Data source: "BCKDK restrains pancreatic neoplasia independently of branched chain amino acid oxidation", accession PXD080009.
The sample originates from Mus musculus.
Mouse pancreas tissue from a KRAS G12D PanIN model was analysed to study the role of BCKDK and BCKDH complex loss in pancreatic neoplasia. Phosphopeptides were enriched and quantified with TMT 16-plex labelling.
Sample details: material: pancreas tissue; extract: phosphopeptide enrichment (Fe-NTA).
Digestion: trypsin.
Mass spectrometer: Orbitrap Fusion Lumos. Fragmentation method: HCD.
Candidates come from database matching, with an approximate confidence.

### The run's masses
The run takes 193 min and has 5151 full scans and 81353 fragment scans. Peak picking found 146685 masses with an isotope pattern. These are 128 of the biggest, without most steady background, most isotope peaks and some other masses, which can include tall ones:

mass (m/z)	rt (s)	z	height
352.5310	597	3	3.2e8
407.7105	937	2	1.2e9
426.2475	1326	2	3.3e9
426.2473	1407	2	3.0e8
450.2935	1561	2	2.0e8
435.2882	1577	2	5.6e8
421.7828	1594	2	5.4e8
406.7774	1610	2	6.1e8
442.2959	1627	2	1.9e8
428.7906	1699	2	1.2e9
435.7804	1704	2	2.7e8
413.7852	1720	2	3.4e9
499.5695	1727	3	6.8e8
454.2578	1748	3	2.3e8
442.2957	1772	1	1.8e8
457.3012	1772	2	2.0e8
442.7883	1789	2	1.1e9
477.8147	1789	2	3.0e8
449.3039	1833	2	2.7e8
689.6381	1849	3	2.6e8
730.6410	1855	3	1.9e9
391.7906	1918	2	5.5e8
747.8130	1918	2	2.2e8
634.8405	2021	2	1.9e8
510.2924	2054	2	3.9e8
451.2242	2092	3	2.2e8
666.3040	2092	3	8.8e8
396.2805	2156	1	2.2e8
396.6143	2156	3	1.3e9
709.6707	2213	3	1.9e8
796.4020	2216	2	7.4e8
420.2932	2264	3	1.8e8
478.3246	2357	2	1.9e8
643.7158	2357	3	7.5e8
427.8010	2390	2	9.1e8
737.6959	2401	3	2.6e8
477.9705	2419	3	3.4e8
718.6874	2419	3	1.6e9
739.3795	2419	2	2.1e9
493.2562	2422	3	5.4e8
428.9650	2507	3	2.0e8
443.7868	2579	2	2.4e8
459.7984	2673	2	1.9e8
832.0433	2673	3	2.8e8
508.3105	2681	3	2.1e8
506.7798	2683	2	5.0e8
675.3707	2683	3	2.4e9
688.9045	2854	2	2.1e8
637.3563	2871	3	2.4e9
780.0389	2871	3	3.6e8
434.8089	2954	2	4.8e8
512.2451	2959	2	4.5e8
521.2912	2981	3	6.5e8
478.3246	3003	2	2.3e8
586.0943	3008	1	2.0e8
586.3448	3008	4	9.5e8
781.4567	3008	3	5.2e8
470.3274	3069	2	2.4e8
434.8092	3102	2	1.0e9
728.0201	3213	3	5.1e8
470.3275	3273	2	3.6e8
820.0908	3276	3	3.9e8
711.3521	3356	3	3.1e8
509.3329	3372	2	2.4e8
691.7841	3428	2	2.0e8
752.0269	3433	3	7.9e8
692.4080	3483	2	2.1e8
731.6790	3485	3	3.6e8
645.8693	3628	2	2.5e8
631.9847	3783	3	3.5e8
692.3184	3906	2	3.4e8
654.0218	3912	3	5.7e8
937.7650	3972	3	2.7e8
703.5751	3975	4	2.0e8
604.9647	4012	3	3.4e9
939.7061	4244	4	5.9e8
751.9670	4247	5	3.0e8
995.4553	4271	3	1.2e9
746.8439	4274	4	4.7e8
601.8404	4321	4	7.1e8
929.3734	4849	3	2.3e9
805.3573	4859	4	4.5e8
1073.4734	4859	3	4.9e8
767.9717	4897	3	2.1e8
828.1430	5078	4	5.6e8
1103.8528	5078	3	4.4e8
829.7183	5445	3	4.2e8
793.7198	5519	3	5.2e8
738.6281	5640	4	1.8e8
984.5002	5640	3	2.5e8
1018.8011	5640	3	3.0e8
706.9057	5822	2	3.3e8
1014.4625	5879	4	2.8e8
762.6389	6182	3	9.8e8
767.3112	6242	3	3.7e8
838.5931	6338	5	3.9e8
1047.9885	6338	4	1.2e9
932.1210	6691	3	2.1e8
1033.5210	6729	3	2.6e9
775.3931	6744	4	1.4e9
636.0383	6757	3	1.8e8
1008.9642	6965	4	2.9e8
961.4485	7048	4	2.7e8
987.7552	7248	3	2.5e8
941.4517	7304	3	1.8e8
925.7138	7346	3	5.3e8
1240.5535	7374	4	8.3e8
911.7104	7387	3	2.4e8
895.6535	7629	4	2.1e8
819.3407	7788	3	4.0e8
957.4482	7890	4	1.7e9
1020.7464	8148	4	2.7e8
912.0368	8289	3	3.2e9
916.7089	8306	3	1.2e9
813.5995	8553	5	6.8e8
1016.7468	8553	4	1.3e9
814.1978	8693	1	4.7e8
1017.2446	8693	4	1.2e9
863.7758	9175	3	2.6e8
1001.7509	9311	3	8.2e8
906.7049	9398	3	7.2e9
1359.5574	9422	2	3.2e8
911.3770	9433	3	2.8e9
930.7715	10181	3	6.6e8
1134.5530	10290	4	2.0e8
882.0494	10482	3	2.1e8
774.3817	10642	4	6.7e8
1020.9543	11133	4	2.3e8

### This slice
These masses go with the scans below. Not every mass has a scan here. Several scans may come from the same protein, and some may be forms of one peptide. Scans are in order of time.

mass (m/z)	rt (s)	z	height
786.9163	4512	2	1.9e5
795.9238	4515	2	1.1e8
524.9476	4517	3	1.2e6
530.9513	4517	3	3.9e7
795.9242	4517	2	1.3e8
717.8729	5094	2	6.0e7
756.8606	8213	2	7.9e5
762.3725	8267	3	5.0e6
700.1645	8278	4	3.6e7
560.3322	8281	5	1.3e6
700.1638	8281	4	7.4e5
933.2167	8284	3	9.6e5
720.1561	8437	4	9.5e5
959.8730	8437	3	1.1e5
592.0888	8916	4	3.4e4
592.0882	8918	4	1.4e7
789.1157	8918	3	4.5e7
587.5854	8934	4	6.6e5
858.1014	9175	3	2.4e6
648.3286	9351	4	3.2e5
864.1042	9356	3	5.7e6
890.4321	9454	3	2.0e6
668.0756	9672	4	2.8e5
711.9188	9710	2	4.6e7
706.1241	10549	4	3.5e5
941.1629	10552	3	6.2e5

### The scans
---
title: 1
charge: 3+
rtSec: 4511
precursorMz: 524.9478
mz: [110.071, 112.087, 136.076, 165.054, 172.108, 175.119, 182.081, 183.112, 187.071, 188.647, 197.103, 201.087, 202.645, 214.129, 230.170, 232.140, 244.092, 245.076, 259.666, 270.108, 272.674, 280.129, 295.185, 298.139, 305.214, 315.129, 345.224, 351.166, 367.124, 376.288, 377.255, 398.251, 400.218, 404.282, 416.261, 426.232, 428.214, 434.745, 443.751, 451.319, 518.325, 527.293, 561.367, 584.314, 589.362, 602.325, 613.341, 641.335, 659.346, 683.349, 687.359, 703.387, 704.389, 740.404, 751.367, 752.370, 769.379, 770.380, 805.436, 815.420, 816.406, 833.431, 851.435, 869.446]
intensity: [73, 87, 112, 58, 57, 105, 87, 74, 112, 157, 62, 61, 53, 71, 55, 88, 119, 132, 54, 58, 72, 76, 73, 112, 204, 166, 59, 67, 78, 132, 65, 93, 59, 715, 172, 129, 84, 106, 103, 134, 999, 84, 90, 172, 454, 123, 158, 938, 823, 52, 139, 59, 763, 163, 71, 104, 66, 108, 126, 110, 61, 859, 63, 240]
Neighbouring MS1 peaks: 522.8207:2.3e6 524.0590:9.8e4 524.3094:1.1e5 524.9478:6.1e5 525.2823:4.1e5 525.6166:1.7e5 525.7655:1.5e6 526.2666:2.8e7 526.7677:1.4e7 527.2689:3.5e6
Peptide: [TMTpro]-VNADEVGGE[Dehydrated]ALGR
Certainty: 85%
Fragment assignments: 112.087 -> immonium R-NH3, 175.119 -> y1, 187.071 -> internal AD, 214.129 -> y2-H2O, 232.140 -> y2, 245.076 -> internal DE, 305.214 -> tag ion, 345.224 -> y3, 376.288 -> a1, 398.251 -> y4-H2O, 404.282 -> b1, 416.261 -> y4, 518.325 -> b2, 527.293 -> y5, 561.367 -> a3, 584.314 -> y6, 589.362 -> b3, 641.335 -> y7, 687.359 -> b4-NH3, 704.389 -> b4, 740.404 -> y8, 805.436 -> a5, 815.420 -> b5-H2O, 816.406 -> b5-NH3, 833.431 -> b5, 851.435 -> y9-H2O, 869.446 -> y9

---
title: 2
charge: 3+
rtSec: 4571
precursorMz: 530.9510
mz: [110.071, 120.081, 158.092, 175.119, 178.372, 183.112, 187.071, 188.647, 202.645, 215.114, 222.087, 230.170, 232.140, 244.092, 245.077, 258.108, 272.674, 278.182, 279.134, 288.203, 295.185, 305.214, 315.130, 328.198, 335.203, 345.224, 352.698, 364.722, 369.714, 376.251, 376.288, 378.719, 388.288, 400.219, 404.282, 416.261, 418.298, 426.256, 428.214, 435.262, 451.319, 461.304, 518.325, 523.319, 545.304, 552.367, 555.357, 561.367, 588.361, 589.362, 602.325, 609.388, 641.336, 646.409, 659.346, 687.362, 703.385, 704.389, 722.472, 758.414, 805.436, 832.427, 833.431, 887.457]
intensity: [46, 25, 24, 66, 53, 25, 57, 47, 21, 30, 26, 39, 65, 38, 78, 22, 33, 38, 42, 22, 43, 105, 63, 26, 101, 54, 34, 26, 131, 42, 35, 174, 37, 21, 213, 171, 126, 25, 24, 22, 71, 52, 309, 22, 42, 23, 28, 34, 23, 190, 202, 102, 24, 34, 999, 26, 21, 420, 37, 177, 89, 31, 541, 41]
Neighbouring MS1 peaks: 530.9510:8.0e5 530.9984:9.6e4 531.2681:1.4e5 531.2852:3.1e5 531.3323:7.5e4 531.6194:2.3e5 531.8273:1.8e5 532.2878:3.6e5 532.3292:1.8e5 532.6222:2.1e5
Compared with scan 1, the neutral mass is about 18.01 Da heavier. Recurring here: scan 1's b2, b3, b4, b5, y1, y2, y3 and y4. Shifted by that mass: scan 1's y5 to 545.304, y6 to 602.325, y7 to 659.346, y8 to 758.414, y9 to 887.457.
Peptide: [TMTpro]-VNADEVGGEALGR
Certainty: 99%
Fragment assignments: 158.092 -> y1-NH3, 175.119 -> y1, 187.071 -> internal AD, 215.114 -> y2-NH3, 232.140 -> y2, 244.092 -> internal GGE, 245.077 -> internal DE, 258.108 -> internal GEA, 305.214 -> tag ion, 315.130 -> internal GGEA, 328.198 -> y3-NH3, 345.224 -> y3, 376.288 -> a1, 404.282 -> b1, 416.261 -> y4, 518.325 -> b2, 545.304 -> y5, 561.367 -> a3, 589.362 -> b3, 602.325 -> y6, 641.336 -> y7-H2O, 659.346 -> y7, 687.362 -> b4-NH3, 704.389 -> b4, 758.414 -> y8, 805.436 -> a5, 833.431 -> b5, 887.457 -> y9

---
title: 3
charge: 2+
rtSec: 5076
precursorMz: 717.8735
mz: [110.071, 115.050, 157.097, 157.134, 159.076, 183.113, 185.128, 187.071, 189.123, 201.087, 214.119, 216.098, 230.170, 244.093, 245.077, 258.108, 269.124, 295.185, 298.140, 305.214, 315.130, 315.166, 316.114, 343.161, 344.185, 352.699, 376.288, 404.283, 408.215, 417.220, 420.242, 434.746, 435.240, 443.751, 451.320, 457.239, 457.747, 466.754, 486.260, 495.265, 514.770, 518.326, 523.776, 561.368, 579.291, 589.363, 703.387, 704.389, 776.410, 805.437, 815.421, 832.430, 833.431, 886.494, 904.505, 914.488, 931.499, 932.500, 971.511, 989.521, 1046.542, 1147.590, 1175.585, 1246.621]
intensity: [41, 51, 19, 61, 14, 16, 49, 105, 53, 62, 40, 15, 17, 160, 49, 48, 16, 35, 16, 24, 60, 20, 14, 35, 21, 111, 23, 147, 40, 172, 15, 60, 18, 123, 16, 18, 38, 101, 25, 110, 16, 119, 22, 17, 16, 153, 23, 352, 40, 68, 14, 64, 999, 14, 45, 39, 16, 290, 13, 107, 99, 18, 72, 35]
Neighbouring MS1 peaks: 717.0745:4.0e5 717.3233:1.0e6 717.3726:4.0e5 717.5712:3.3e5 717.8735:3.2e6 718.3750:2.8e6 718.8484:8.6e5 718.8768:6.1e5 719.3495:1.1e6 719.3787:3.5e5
Compared with scan 2, the neutral mass is about 156.10 Da lighter. The peaks in common include that scan's b1, b2, b3, b4 and b5. Shifted by that mass: that scan's y3 to 189.123 (y2 here).
Peptide: [TMTpro]-VNADEVGGEALG
Certainty: 99%
Fragment assignments: 115.050 -> internal GG, 157.097 -> internal VG, 157.134 -> internal AL-CO, 159.076 -> internal AD-CO, 185.128 -> internal AL, 187.071 -> internal AD, 189.123 -> y2, 201.087 -> internal EA, 214.119 -> internal VGG, 244.093 -> internal GGE, 245.077 -> internal DE, 258.108 -> internal GEA, 305.214 -> tag ion, 315.130 -> internal GGEA, 316.114 -> internal ADE, 343.161 -> internal EVGG, 376.288 -> a1, 404.283 -> b1, 518.326 -> b2, 561.368 -> a3, 589.363 -> b3, 704.389 -> b4, 805.437 -> a5, 815.421 -> b5-H2O, 833.431 -> b5, 904.505 -> a6, 914.488 -> b6-H2O, 932.500 -> b6, 971.511 -> b7-H2O, 989.521 -> b7, 1046.542 -> b8, 1147.590 -> a9, 1175.585 -> b9, 1246.621 -> b10

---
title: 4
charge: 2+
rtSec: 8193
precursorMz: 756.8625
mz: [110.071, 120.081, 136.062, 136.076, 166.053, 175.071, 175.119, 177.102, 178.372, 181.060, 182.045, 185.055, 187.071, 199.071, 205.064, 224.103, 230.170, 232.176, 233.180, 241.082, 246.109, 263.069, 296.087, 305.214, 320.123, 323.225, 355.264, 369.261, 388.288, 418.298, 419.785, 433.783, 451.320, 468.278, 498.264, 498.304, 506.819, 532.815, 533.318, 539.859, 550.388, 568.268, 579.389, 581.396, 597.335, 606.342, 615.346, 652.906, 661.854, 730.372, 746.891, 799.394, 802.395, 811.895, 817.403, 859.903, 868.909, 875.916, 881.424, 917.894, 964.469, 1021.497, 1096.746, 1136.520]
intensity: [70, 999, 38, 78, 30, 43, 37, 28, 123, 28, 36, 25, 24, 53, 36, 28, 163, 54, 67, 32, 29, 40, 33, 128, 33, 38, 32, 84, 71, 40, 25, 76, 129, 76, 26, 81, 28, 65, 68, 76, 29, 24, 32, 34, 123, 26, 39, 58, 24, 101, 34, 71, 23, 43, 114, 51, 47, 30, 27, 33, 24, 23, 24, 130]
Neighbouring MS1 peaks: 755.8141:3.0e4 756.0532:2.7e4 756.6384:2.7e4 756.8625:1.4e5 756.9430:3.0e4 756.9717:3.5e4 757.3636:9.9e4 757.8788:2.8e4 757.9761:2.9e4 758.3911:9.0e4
Peptide: [TMTpro]-YFDSFGDLSSA
Certainty: 99%
Fragment assignments: 120.081 -> immonium F, 136.076 -> immonium Y, 175.071 -> internal SS, 246.109 -> y3-H2O, 305.214 -> tag ion, 320.123 -> internal FGD, 468.278 -> b1, 597.335 -> b2-H2O, 615.346 -> b2, 730.372 -> b3, 799.394 -> b4-H2O, 817.403 -> b4, 964.469 -> b5, 1021.497 -> b6, 1136.520 -> b7

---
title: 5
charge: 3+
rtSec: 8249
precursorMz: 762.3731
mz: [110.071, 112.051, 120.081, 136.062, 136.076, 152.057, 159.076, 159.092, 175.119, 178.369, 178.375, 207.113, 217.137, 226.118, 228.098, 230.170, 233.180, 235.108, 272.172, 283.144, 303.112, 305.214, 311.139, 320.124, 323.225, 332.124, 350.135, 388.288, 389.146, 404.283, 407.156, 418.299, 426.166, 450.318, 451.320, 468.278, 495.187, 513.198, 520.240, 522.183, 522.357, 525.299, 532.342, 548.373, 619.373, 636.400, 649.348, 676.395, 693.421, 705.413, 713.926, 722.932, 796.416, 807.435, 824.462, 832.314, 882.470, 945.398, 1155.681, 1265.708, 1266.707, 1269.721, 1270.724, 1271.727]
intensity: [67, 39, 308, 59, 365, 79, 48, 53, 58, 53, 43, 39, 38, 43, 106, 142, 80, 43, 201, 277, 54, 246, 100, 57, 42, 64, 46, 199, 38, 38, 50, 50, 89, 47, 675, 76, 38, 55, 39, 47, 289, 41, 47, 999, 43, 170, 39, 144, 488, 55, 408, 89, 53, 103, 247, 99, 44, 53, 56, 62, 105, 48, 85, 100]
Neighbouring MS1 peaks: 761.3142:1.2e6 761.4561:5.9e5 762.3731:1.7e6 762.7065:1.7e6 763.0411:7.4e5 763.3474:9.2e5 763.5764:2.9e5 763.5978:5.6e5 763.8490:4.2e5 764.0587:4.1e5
Peptide: YFDSFGDLSSASAIMGNAK[TMTpro]
Certainty: 99%
Fragment assignments: 120.081 -> immonium F, 136.076 -> immonium Y, 159.076 -> internal SA, 207.113 -> internal SF-CO, 235.108 -> internal SF, 283.144 -> a2, 303.112 -> internal MGN, 305.214 -> tag ion, 311.139 -> b2, 320.124 -> internal FGD, 332.124 -> internal FDS-H2O, 350.135 -> internal FDS, 407.156 -> internal DSFG, 426.166 -> b3, 451.320 -> y1, 495.187 -> b4-H2O, 513.198 -> b4, 522.357 -> y2, 619.373 -> y3-NH3, 636.400 -> y3, 676.395 -> y4-NH3, 693.421 -> y4, 807.435 -> y5-NH3, 824.462 -> y5, 832.314 -> b7, 945.398 -> b8

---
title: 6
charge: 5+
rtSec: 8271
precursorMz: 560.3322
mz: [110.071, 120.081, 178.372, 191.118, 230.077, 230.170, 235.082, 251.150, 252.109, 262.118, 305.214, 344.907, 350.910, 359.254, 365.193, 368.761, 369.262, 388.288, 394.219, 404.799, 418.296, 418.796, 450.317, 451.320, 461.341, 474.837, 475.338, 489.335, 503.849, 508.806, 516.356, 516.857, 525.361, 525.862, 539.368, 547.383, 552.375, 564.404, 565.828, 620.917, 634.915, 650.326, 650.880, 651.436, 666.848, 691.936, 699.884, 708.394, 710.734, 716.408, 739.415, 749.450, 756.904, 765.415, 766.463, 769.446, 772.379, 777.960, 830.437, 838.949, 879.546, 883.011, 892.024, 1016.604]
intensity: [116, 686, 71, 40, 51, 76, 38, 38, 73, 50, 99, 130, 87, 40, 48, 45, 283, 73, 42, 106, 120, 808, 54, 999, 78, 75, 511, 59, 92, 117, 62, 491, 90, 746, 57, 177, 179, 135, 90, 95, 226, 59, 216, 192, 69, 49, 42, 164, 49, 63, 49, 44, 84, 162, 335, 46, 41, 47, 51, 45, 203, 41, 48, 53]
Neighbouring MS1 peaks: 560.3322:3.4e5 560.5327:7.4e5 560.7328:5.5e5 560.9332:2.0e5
Peptide: [TMTpro]-K[TMTpro]VITAFNDGLNHLDSLK[TMTpro]
Certainty: 99%
Fragment assignments: 110.071 -> immonium H, 120.081 -> immonium F, 230.077 -> internal ND, 251.150 -> internal HL, 252.109 -> internal NH, 262.118 -> internal FN, 305.214 -> tag ion, 365.193 -> internal LNH, 369.262 -> b1^2, 418.796 -> b2^2, 451.320 -> y1, 475.338 -> b3^2, 508.806 -> y6^2, 516.857 -> b4-H2O^2, 525.862 -> b4^2, 547.383 -> y2-NH3, 552.375 -> b5-H2O^2, 564.404 -> y2, 565.828 -> y7^2, 634.915 -> b6^2, 650.880 -> y9^2, 651.436 -> y3, 691.936 -> b7^2, 699.884 -> y10-NH3^2, 708.394 -> y10^2, 716.408 -> b14^3, 749.450 -> b8^2, 756.904 -> y11-NH3^2, 765.415 -> y11^2, 766.463 -> y4, 769.446 -> b9-NH3^2, 777.960 -> b9^2, 830.437 -> y12-NH3^2, 838.949 -> y12^2, 879.546 -> y5, 883.011 -> b11-NH3^2, 1016.604 -> y6

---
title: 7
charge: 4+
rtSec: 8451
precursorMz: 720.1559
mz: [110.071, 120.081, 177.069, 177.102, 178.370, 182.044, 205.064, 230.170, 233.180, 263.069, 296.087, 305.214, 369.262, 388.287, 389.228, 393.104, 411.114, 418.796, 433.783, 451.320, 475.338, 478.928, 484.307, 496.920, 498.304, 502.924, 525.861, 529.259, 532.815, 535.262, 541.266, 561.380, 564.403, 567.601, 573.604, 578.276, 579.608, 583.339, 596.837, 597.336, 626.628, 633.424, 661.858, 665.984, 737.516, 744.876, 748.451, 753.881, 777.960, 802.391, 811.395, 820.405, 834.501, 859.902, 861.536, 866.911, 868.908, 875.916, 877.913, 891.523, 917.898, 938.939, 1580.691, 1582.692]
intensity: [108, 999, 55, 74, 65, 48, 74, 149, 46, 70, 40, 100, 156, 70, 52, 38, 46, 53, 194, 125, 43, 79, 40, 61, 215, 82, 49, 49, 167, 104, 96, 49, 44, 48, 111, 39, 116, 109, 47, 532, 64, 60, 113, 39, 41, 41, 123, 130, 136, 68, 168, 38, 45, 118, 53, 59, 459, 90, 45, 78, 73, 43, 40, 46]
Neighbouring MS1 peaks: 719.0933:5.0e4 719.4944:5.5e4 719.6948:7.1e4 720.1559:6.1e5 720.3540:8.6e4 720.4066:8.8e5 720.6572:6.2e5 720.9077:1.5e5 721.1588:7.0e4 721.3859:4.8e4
Against scan 6, the neutral mass is about 79.97 Da heavier. Shared peaks include that scan's b1^2, b2^2, b3^2, b4^2, b9^2, y1 and y2.
Peptide: [TMTpro]-K[TMTpro]VITAFNDGLNHLDS[Phospho]LK[TMTpro]
Certainty: 99%
Fragment assignments: 110.071 -> immonium H, 120.081 -> immonium F, 305.214 -> tag ion, 369.262 -> b1^2, 418.796 -> b2^2, 451.320 -> y1, 475.338 -> b3^2, 525.861 -> b4^2, 561.380 -> b5^2, 564.403 -> y2, 633.424 -> y3-H3PO4, 737.516 -> b1, 748.451 -> y4-H3PO4, 777.960 -> b9^2, 834.501 -> b10^2, 861.536 -> y5-H3PO4, 891.523 -> b11^2

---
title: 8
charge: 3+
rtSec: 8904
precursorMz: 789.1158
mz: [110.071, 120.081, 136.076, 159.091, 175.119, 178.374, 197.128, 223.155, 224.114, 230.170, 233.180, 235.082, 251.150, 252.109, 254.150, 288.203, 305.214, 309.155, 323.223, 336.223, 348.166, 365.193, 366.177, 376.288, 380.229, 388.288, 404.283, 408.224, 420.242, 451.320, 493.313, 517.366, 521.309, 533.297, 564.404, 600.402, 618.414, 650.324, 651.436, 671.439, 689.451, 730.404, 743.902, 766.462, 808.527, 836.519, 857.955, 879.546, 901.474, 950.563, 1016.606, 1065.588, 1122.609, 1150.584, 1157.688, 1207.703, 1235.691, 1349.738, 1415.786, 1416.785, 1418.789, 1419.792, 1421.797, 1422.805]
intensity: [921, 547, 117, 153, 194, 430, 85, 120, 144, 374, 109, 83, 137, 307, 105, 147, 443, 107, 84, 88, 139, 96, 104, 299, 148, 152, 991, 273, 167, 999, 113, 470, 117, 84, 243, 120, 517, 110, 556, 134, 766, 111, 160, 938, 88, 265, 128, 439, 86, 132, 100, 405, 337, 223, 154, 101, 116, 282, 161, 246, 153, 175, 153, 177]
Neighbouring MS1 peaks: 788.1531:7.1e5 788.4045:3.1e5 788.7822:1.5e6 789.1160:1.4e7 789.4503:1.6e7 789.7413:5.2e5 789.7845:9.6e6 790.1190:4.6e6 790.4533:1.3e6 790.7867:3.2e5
Against scan 6, this peptide measures about 432.30 Da lighter. Shared peaks include that scan's y1, y2, y3, y4, y5 and y6.
Peptide: [TMTpro]-VITAFNDGLNHLDSLK[TMTpro]
Certainty: 99%
Fragment assignments: 110.071 -> immonium H, 120.081 -> immonium F, 223.155 -> internal HL-CO, 224.114 -> internal NH-CO, 251.150 -> internal HL, 252.109 -> internal NH, 305.214 -> tag ion, 365.193 -> internal LNH, 366.177 -> internal HLD, 376.288 -> a1, 404.283 -> b1, 451.320 -> y1, 517.366 -> b2, 564.404 -> y2, 600.402 -> b3-H2O, 618.414 -> b3, 651.436 -> y3, 671.439 -> b4-H2O, 689.451 -> b4, 743.902 -> b11^2, 766.462 -> y4, 808.527 -> a5, 836.519 -> b5, 857.955 -> b13^2, 879.546 -> y5, 901.474 -> b14^2, 950.563 -> b6, 1016.606 -> y6, 1065.588 -> b7, 1122.609 -> b8, 1207.703 -> a9, 1235.691 -> b9, 1349.738 -> b10, 1415.786 -> y10, 1416.785 -> y10 iso1

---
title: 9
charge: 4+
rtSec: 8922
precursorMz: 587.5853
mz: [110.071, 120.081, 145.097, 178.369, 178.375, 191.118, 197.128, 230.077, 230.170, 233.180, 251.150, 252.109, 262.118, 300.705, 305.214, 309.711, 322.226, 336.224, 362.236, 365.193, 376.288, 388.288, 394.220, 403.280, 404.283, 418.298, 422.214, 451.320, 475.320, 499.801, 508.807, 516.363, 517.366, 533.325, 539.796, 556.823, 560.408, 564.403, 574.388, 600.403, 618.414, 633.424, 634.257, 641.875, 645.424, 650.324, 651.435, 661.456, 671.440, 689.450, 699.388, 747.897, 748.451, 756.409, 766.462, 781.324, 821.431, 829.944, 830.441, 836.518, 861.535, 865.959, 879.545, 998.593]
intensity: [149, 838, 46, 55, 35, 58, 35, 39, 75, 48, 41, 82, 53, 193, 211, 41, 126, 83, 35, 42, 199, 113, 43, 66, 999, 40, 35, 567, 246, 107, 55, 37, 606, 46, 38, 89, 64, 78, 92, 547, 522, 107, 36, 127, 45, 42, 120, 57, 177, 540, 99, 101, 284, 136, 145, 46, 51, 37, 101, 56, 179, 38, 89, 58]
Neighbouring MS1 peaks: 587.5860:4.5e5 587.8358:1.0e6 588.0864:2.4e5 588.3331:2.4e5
Peptide: unknown

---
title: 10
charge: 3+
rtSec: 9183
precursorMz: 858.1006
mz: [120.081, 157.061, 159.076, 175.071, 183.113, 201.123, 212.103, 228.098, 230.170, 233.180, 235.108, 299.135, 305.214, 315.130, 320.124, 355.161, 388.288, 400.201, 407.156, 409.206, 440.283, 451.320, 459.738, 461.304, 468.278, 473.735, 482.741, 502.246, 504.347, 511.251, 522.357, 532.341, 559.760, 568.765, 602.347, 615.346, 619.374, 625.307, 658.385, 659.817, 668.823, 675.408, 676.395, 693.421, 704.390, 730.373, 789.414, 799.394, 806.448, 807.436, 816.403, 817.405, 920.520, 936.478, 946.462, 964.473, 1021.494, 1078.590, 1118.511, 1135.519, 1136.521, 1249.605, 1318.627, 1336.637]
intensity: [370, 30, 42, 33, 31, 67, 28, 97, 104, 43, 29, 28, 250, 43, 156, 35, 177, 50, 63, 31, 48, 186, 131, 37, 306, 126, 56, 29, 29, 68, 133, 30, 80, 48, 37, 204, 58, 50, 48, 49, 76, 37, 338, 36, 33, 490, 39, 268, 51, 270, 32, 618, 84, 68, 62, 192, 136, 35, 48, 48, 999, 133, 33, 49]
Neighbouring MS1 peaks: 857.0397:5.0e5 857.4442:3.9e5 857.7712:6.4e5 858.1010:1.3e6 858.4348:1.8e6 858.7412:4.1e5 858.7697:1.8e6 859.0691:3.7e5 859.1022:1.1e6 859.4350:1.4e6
Relative to scan 4, this peptide measures about 1059.57 Da heavier. Shared peaks include that scan's b1, b2, b3, b4, b5, b6 and b7.
Peptide: [TMTpro]-YFDSFGDLSSASAIMGN[Ammonia-loss]AK[TMTpro]
Certainty: 75%
Fragment assignments: 120.081 -> immonium F, 157.061 -> internal SS-H2O, 159.076 -> internal SA, 175.071 -> internal SS, 183.113 -> internal LS-H2O, 201.123 -> internal LS, 235.108 -> internal SF, 305.214 -> tag ion, 320.124 -> internal FGD, 407.156 -> internal DSFG, 440.283 -> a1, 451.320 -> y1, 468.278 -> b1, 504.347 -> y2-H2O, 522.357 -> y2, 602.347 -> y3-NH3, 615.346 -> b2, 619.374 -> y3, 658.385 -> y4-H2O, 676.395 -> y4, 730.373 -> b3, 789.414 -> a4, 799.394 -> b4-H2O, 807.436 -> y5, 817.405 -> b4, 920.520 -> y6, 936.478 -> a5, 946.462 -> b5-H2O, 964.473 -> b5, 1021.494 -> b6, 1078.590 -> y8, 1118.511 -> b7-H2O, 1136.521 -> b7, 1249.605 -> b8, 1318.627 -> b9-H2O, 1336.637 -> b9

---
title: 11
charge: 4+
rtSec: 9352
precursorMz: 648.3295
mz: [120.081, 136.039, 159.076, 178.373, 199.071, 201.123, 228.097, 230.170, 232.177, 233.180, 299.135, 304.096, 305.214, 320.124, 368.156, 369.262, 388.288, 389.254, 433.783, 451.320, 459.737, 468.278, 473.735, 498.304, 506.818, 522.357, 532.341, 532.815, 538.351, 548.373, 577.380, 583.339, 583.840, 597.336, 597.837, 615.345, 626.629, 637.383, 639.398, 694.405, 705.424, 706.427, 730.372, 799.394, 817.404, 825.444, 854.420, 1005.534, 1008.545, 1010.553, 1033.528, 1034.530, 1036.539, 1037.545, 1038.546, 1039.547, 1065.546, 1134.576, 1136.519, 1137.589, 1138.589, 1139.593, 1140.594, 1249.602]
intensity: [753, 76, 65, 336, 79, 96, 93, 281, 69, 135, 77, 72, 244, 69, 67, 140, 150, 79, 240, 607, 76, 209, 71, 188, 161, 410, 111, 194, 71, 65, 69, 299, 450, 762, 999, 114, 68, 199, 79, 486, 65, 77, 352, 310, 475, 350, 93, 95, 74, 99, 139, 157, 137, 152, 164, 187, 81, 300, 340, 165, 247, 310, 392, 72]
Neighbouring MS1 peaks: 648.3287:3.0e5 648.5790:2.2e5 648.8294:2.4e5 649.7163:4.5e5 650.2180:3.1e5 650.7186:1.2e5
Relative to scan 4, this peptide measures about 1077.58 Da heavier. The peaks in common include scan 4's b1, b2, b3, b4 and b7.
Peptide: [TMTpro]-YFDSFGDLSSASAIMGN[Deamidated]AK[TMTpro]
Certainty: 99%
Fragment assignments: 120.081 -> immonium F, 304.096 -> internal MGN[Deamidated], 305.214 -> tag ion, 320.124 -> internal FGD, 451.320 -> y1, 468.278 -> b1, 522.357 -> y2, 597.336 -> b2-H2O, 615.345 -> b2, 637.383 -> y3, 694.405 -> y4, 730.372 -> b3, 799.394 -> b4-H2O, 817.404 -> b4, 825.444 -> y5, 1136.519 -> b7, 1249.602 -> b8

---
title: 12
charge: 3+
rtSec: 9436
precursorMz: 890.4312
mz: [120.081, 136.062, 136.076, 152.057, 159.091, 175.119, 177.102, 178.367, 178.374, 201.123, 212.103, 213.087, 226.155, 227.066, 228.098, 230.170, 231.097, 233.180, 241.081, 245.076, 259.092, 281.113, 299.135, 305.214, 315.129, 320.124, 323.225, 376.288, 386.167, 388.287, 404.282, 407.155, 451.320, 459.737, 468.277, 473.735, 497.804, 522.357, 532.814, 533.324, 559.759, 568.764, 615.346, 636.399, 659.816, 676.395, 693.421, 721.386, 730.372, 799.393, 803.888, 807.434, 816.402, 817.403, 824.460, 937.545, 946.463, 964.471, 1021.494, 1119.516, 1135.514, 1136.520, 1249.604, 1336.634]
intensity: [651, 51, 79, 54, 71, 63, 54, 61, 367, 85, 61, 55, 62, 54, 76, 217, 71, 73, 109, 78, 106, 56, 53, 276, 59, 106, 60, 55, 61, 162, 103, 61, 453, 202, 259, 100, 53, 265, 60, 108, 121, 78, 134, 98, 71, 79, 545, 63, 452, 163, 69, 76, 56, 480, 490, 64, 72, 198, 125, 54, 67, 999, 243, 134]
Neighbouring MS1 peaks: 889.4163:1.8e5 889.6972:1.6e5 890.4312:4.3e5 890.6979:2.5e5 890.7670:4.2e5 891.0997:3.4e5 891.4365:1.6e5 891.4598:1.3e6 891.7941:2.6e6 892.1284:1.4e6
Against scan 5, the neutral mass is about 384.17 Da heavier. The peaks in common include scan 5's y1, y2, y3, y4 and y5.
Peptide: [TMTpro]-YFDSFGDLSSAS[Phospho]AIMGNAK[TMTpro]
Certainty: 55%
Could also be: [TMTpro]-YFDSFGDLSS[Phospho]ASAIMGNAK[TMTpro], 30%; [TMTpro]-YFDSFGDLS[Phospho]SASAIMGNAK[TMTpro], 10%
Fragment assignments, assuming the first: 120.081 -> immonium F, 136.076 -> immonium Y, 201.123 -> internal LS, 305.214 -> tag ion, 320.124 -> internal FGD, 407.155 -> internal DSFG, 451.320 -> y1, 468.277 -> b1, 522.357 -> y2, 615.346 -> b2, 636.399 -> y3, 676.395 -> y4-NH3, 693.421 -> y4, 730.372 -> b3, 799.393 -> b4-H2O, 807.434 -> y5-NH3, 817.403 -> b4, 824.460 -> y5, 937.545 -> y6, 946.463 -> b5-H2O, 964.471 -> b5, 1021.494 -> b6, 1136.520 -> b7, 1249.604 -> b8, 1336.634 -> b9

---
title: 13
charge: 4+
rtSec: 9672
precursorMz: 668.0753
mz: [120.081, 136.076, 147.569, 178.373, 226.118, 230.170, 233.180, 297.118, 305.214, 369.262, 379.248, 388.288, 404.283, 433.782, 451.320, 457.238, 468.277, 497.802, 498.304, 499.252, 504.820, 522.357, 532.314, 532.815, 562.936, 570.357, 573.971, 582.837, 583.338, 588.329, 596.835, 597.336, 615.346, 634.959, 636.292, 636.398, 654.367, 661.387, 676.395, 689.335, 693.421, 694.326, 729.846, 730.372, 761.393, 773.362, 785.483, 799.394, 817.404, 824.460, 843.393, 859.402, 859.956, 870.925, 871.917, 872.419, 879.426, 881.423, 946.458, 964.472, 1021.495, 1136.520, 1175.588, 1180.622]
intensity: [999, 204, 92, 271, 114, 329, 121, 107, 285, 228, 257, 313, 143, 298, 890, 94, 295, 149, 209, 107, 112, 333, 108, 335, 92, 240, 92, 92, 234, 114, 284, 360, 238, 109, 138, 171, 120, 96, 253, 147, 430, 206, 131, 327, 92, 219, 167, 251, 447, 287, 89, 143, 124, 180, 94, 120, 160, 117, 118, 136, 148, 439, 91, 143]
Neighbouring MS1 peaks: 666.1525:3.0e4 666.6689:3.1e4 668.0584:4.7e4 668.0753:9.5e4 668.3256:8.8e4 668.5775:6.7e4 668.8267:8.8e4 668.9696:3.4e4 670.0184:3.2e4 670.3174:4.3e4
Peptide: [TMTpro]-YFDSFGDLSSAS[Phospho]AIMGNAK[TMTpro]
Certainty: 40%
Could also be: [TMTpro]-YFDSFGDLS[Phospho]SASAIMGNAK[TMTpro], 30%; [TMTpro]-YFDSFGDLSS[Phospho]ASAIMGNAK[TMTpro], 30%
Fragment assignments, assuming the first: 120.081 -> immonium F, 136.076 -> immonium Y, 305.214 -> tag ion, 451.320 -> y1, 468.277 -> b1, 522.357 -> y2, 597.336 -> b2-H2O, 615.346 -> b2, 636.398 -> y3, 676.395 -> y4-NH3, 693.421 -> y4, 730.372 -> b3, 799.394 -> b4-H2O, 817.404 -> b4, 824.460 -> y5, 946.458 -> b5-H2O, 964.472 -> b5, 1021.495 -> b6, 1136.520 -> b7, 1175.588 -> y8

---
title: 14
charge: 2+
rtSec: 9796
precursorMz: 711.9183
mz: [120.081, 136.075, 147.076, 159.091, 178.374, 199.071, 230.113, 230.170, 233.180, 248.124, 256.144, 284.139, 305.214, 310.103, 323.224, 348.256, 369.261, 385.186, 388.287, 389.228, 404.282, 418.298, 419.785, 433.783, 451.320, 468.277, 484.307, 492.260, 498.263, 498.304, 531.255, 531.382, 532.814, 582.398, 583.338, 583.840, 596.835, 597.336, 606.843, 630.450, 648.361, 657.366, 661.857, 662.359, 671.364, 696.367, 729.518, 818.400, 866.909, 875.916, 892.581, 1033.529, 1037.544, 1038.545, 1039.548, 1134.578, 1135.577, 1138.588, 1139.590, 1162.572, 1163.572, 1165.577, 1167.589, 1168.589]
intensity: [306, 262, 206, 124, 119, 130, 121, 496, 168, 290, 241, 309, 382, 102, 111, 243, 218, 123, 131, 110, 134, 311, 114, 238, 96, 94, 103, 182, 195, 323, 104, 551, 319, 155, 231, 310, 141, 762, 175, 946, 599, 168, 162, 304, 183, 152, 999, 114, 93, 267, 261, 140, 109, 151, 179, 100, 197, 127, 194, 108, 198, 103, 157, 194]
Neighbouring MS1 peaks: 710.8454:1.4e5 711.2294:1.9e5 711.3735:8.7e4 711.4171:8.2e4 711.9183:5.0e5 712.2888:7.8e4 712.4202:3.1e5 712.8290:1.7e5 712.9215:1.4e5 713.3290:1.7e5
Peptide: [TMTpro]-LLVVYPWTQ
Certainty: 99%
Fragment assignments: 136.075 -> immonium Y, 147.076 -> y1, 159.091 -> immonium W, 230.113 -> y2-H2O, 248.124 -> y2, 305.214 -> tag ion, 385.186 -> internal PWT, 418.298 -> b1, 531.255 -> y4, 531.382 -> b2, 630.450 -> b3, 729.518 -> b4, 892.581 -> b5

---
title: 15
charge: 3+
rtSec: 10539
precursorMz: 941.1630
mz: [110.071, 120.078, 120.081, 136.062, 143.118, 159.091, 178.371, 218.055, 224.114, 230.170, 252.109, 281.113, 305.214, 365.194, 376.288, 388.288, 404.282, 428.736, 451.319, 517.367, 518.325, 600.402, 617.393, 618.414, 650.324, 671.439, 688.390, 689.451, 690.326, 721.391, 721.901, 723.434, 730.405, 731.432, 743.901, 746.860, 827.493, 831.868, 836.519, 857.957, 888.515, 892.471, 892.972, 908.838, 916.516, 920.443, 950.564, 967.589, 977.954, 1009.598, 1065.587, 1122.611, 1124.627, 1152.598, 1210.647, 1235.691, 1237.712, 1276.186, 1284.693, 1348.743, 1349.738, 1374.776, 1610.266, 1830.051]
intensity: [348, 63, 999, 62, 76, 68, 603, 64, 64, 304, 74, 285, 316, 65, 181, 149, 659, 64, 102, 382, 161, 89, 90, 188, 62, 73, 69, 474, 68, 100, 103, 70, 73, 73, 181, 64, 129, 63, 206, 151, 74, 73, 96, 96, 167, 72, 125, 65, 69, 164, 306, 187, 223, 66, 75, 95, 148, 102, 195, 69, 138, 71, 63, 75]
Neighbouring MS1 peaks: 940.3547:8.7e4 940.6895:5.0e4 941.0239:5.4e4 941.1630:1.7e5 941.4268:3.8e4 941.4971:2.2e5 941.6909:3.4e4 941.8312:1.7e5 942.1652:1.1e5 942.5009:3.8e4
Relative to scan 8, this peptide measures about 456.14 Da heavier. Recurring here: that scan's b5, b6, b7, b8, b9, b10, b11^2 and b13^2.
Peptide: [TMTpro]-VITAFNDGLNHLDS[Phospho]LK[TMTpro]GTFA
Certainty: 95%
Fragment assignments: 110.071 -> immonium H, 120.081 -> immonium F, 224.114 -> internal NH-CO, 252.109 -> internal NH, 305.214 -> tag ion, 365.194 -> internal LNH, 376.288 -> a1, 404.282 -> b1, 517.367 -> b2, 600.402 -> b3-H2O, 618.414 -> b3, 671.439 -> b4-H2O, 689.451 -> b4, 743.901 -> b11^2, 827.493 -> y5, 836.519 -> b5, 857.957 -> b13^2, 892.471 -> b14-H3PO4^2, 892.972 -> b14-H3PO4^2 iso1, 950.564 -> b6, 1009.598 -> y7-H3PO4, 1065.587 -> b7, 1122.611 -> b8, 1124.627 -> y8-H3PO4, 1235.691 -> b9, 1237.712 -> y9-H3PO4, 1349.738 -> b10, 1374.776 -> y10-H3PO4

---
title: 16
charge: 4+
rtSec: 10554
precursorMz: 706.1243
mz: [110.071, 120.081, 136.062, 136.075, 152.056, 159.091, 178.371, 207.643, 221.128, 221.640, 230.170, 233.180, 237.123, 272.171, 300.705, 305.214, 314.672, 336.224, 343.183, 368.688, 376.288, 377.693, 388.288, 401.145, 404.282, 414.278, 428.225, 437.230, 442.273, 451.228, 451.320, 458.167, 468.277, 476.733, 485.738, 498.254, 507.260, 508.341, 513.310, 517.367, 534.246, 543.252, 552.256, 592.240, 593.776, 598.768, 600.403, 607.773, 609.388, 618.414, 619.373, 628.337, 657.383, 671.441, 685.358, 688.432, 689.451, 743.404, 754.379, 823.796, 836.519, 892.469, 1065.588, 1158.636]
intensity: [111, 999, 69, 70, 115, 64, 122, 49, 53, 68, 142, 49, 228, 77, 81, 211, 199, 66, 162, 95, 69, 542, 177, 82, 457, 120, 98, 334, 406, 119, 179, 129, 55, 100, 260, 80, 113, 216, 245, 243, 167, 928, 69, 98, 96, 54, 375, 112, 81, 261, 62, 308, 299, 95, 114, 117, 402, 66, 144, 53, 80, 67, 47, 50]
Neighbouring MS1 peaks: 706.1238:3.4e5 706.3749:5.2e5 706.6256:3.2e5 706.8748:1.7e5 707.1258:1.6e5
The same neutral mass as scan 15, at another charge and at about the same time. The peaks in common include scan 15's b1, b2, b3, b4, b5 and b7.
Peptide: [TMTpro]-VITAFNDGLNHLDS[Phospho]LK[TMTpro]GTFA
Certainty: 80%
Could also be: [TMTpro]-VITAFNDGLNHLDSLK[TMTpro]GT[Phospho]FA, 10%
Fragment assignments, assuming the first: 110.071 -> immonium H, 120.081 -> immonium F, 237.123 -> y2, 305.214 -> tag ion, 376.288 -> a1, 404.282 -> b1, 517.367 -> b2, 600.403 -> b3-H2O, 618.414 -> b3, 671.441 -> b4-H2O, 689.451 -> b4, 836.519 -> b5, 892.469 -> b14-H3PO4^2, 1065.588 -> b7

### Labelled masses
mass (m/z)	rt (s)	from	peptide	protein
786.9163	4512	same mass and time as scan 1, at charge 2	[TMTpro]-VNADEVGGE[Dehydrated]ALGR	a variant or close relative of Hbb-b1
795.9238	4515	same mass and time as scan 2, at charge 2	[TMTpro]-VNADEVGGEALGR	a variant or close relative of Hbb-b1
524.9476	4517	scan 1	[TMTpro]-VNADEVGGE[Dehydrated]ALGR	a variant or close relative of Hbb-b1
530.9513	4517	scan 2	[TMTpro]-VNADEVGGEALGR	a variant or close relative of Hbb-b1
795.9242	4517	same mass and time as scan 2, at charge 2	[TMTpro]-VNADEVGGEALGR	a variant or close relative of Hbb-b1
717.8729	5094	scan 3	[TMTpro]-VNADEVGGEALG	a variant or close relative of Hbb-b1
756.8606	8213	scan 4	[TMTpro]-YFDSFGDLSSA	Hbb-b1 (or a close relative)
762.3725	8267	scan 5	YFDSFGDLSSASAIMGNAK[TMTpro]	Hbb-b1 (or a close relative)
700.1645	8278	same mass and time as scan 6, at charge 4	[TMTpro]-K[TMTpro]VITAFNDGLNHLDSLK[TMTpro]	Hbb-b1 (or a close relative)
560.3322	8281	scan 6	[TMTpro]-K[TMTpro]VITAFNDGLNHLDSLK[TMTpro]	Hbb-b1 (or a close relative)
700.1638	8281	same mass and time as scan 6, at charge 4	[TMTpro]-K[TMTpro]VITAFNDGLNHLDSLK[TMTpro]	Hbb-b1 (or a close relative)
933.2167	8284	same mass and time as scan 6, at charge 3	[TMTpro]-K[TMTpro]VITAFNDGLNHLDSLK[TMTpro]	Hbb-b1 (or a close relative)
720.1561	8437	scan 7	[TMTpro]-K[TMTpro]VITAFNDGLNHLDS[Phospho]LK[TMTpro]	Hbb-b1 (or a close relative)
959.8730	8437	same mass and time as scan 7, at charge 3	[TMTpro]-K[TMTpro]VITAFNDGLNHLDS[Phospho]LK[TMTpro]	Hbb-b1 (or a close relative)
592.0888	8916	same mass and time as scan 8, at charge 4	[TMTpro]-VITAFNDGLNHLDSLK[TMTpro]	Hbb-b1 (or a close relative)
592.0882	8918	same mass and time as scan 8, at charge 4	[TMTpro]-VITAFNDGLNHLDSLK[TMTpro]	Hbb-b1 (or a close relative)
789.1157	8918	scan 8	[TMTpro]-VITAFNDGLNHLDSLK[TMTpro]	Hbb-b1 (or a close relative)
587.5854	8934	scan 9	unassigned	-
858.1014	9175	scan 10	[TMTpro]-YFDSFGDLSSASAIMGN[Ammonia-loss]AK[TMTpro] (uncertain)	Hbb-b1 (or a close relative), if the peptide is right
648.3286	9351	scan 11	[TMTpro]-YFDSFGDLSSASAIMGN[Deamidated]AK[TMTpro]	Hbb-b1 (or a close relative)
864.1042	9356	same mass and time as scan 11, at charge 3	[TMTpro]-YFDSFGDLSSASAIMGN[Deamidated]AK[TMTpro]	Hbb-b1 (or a close relative)
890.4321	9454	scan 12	[TMTpro]-YFDSFGDLSSAS[Phospho]AIMGNAK[TMTpro] (site uncertain)	Hbb-b1 (or a close relative)
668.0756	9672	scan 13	[TMTpro]-YFDSFGDLSSAS[Phospho]AIMGNAK[TMTpro] (site uncertain)	Hbb-b1 (or a close relative)
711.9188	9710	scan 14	[TMTpro]-LLVVYPWTQ	Hbb-b1 (or a close relative)
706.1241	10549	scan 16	[TMTpro]-VITAFNDGLNHLDS[Phospho]LK[TMTpro]GTFA (site uncertain)	Hbb-b1 (or a close relative)
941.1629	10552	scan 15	[TMTpro]-VITAFNDGLNHLDS[Phospho]LK[TMTpro]GTFA	Hbb-b1 (or a close relative)

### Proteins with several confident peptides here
- Scans 1, 2, 3, 4, 5, 6, 7, 8, 11, 12, 13, 14, 15 and 16: 8 peptides of Hemoglobin subunit beta-1 (Hbb-b1, P02088) or of its close relatives. Scan 10 may belong here too.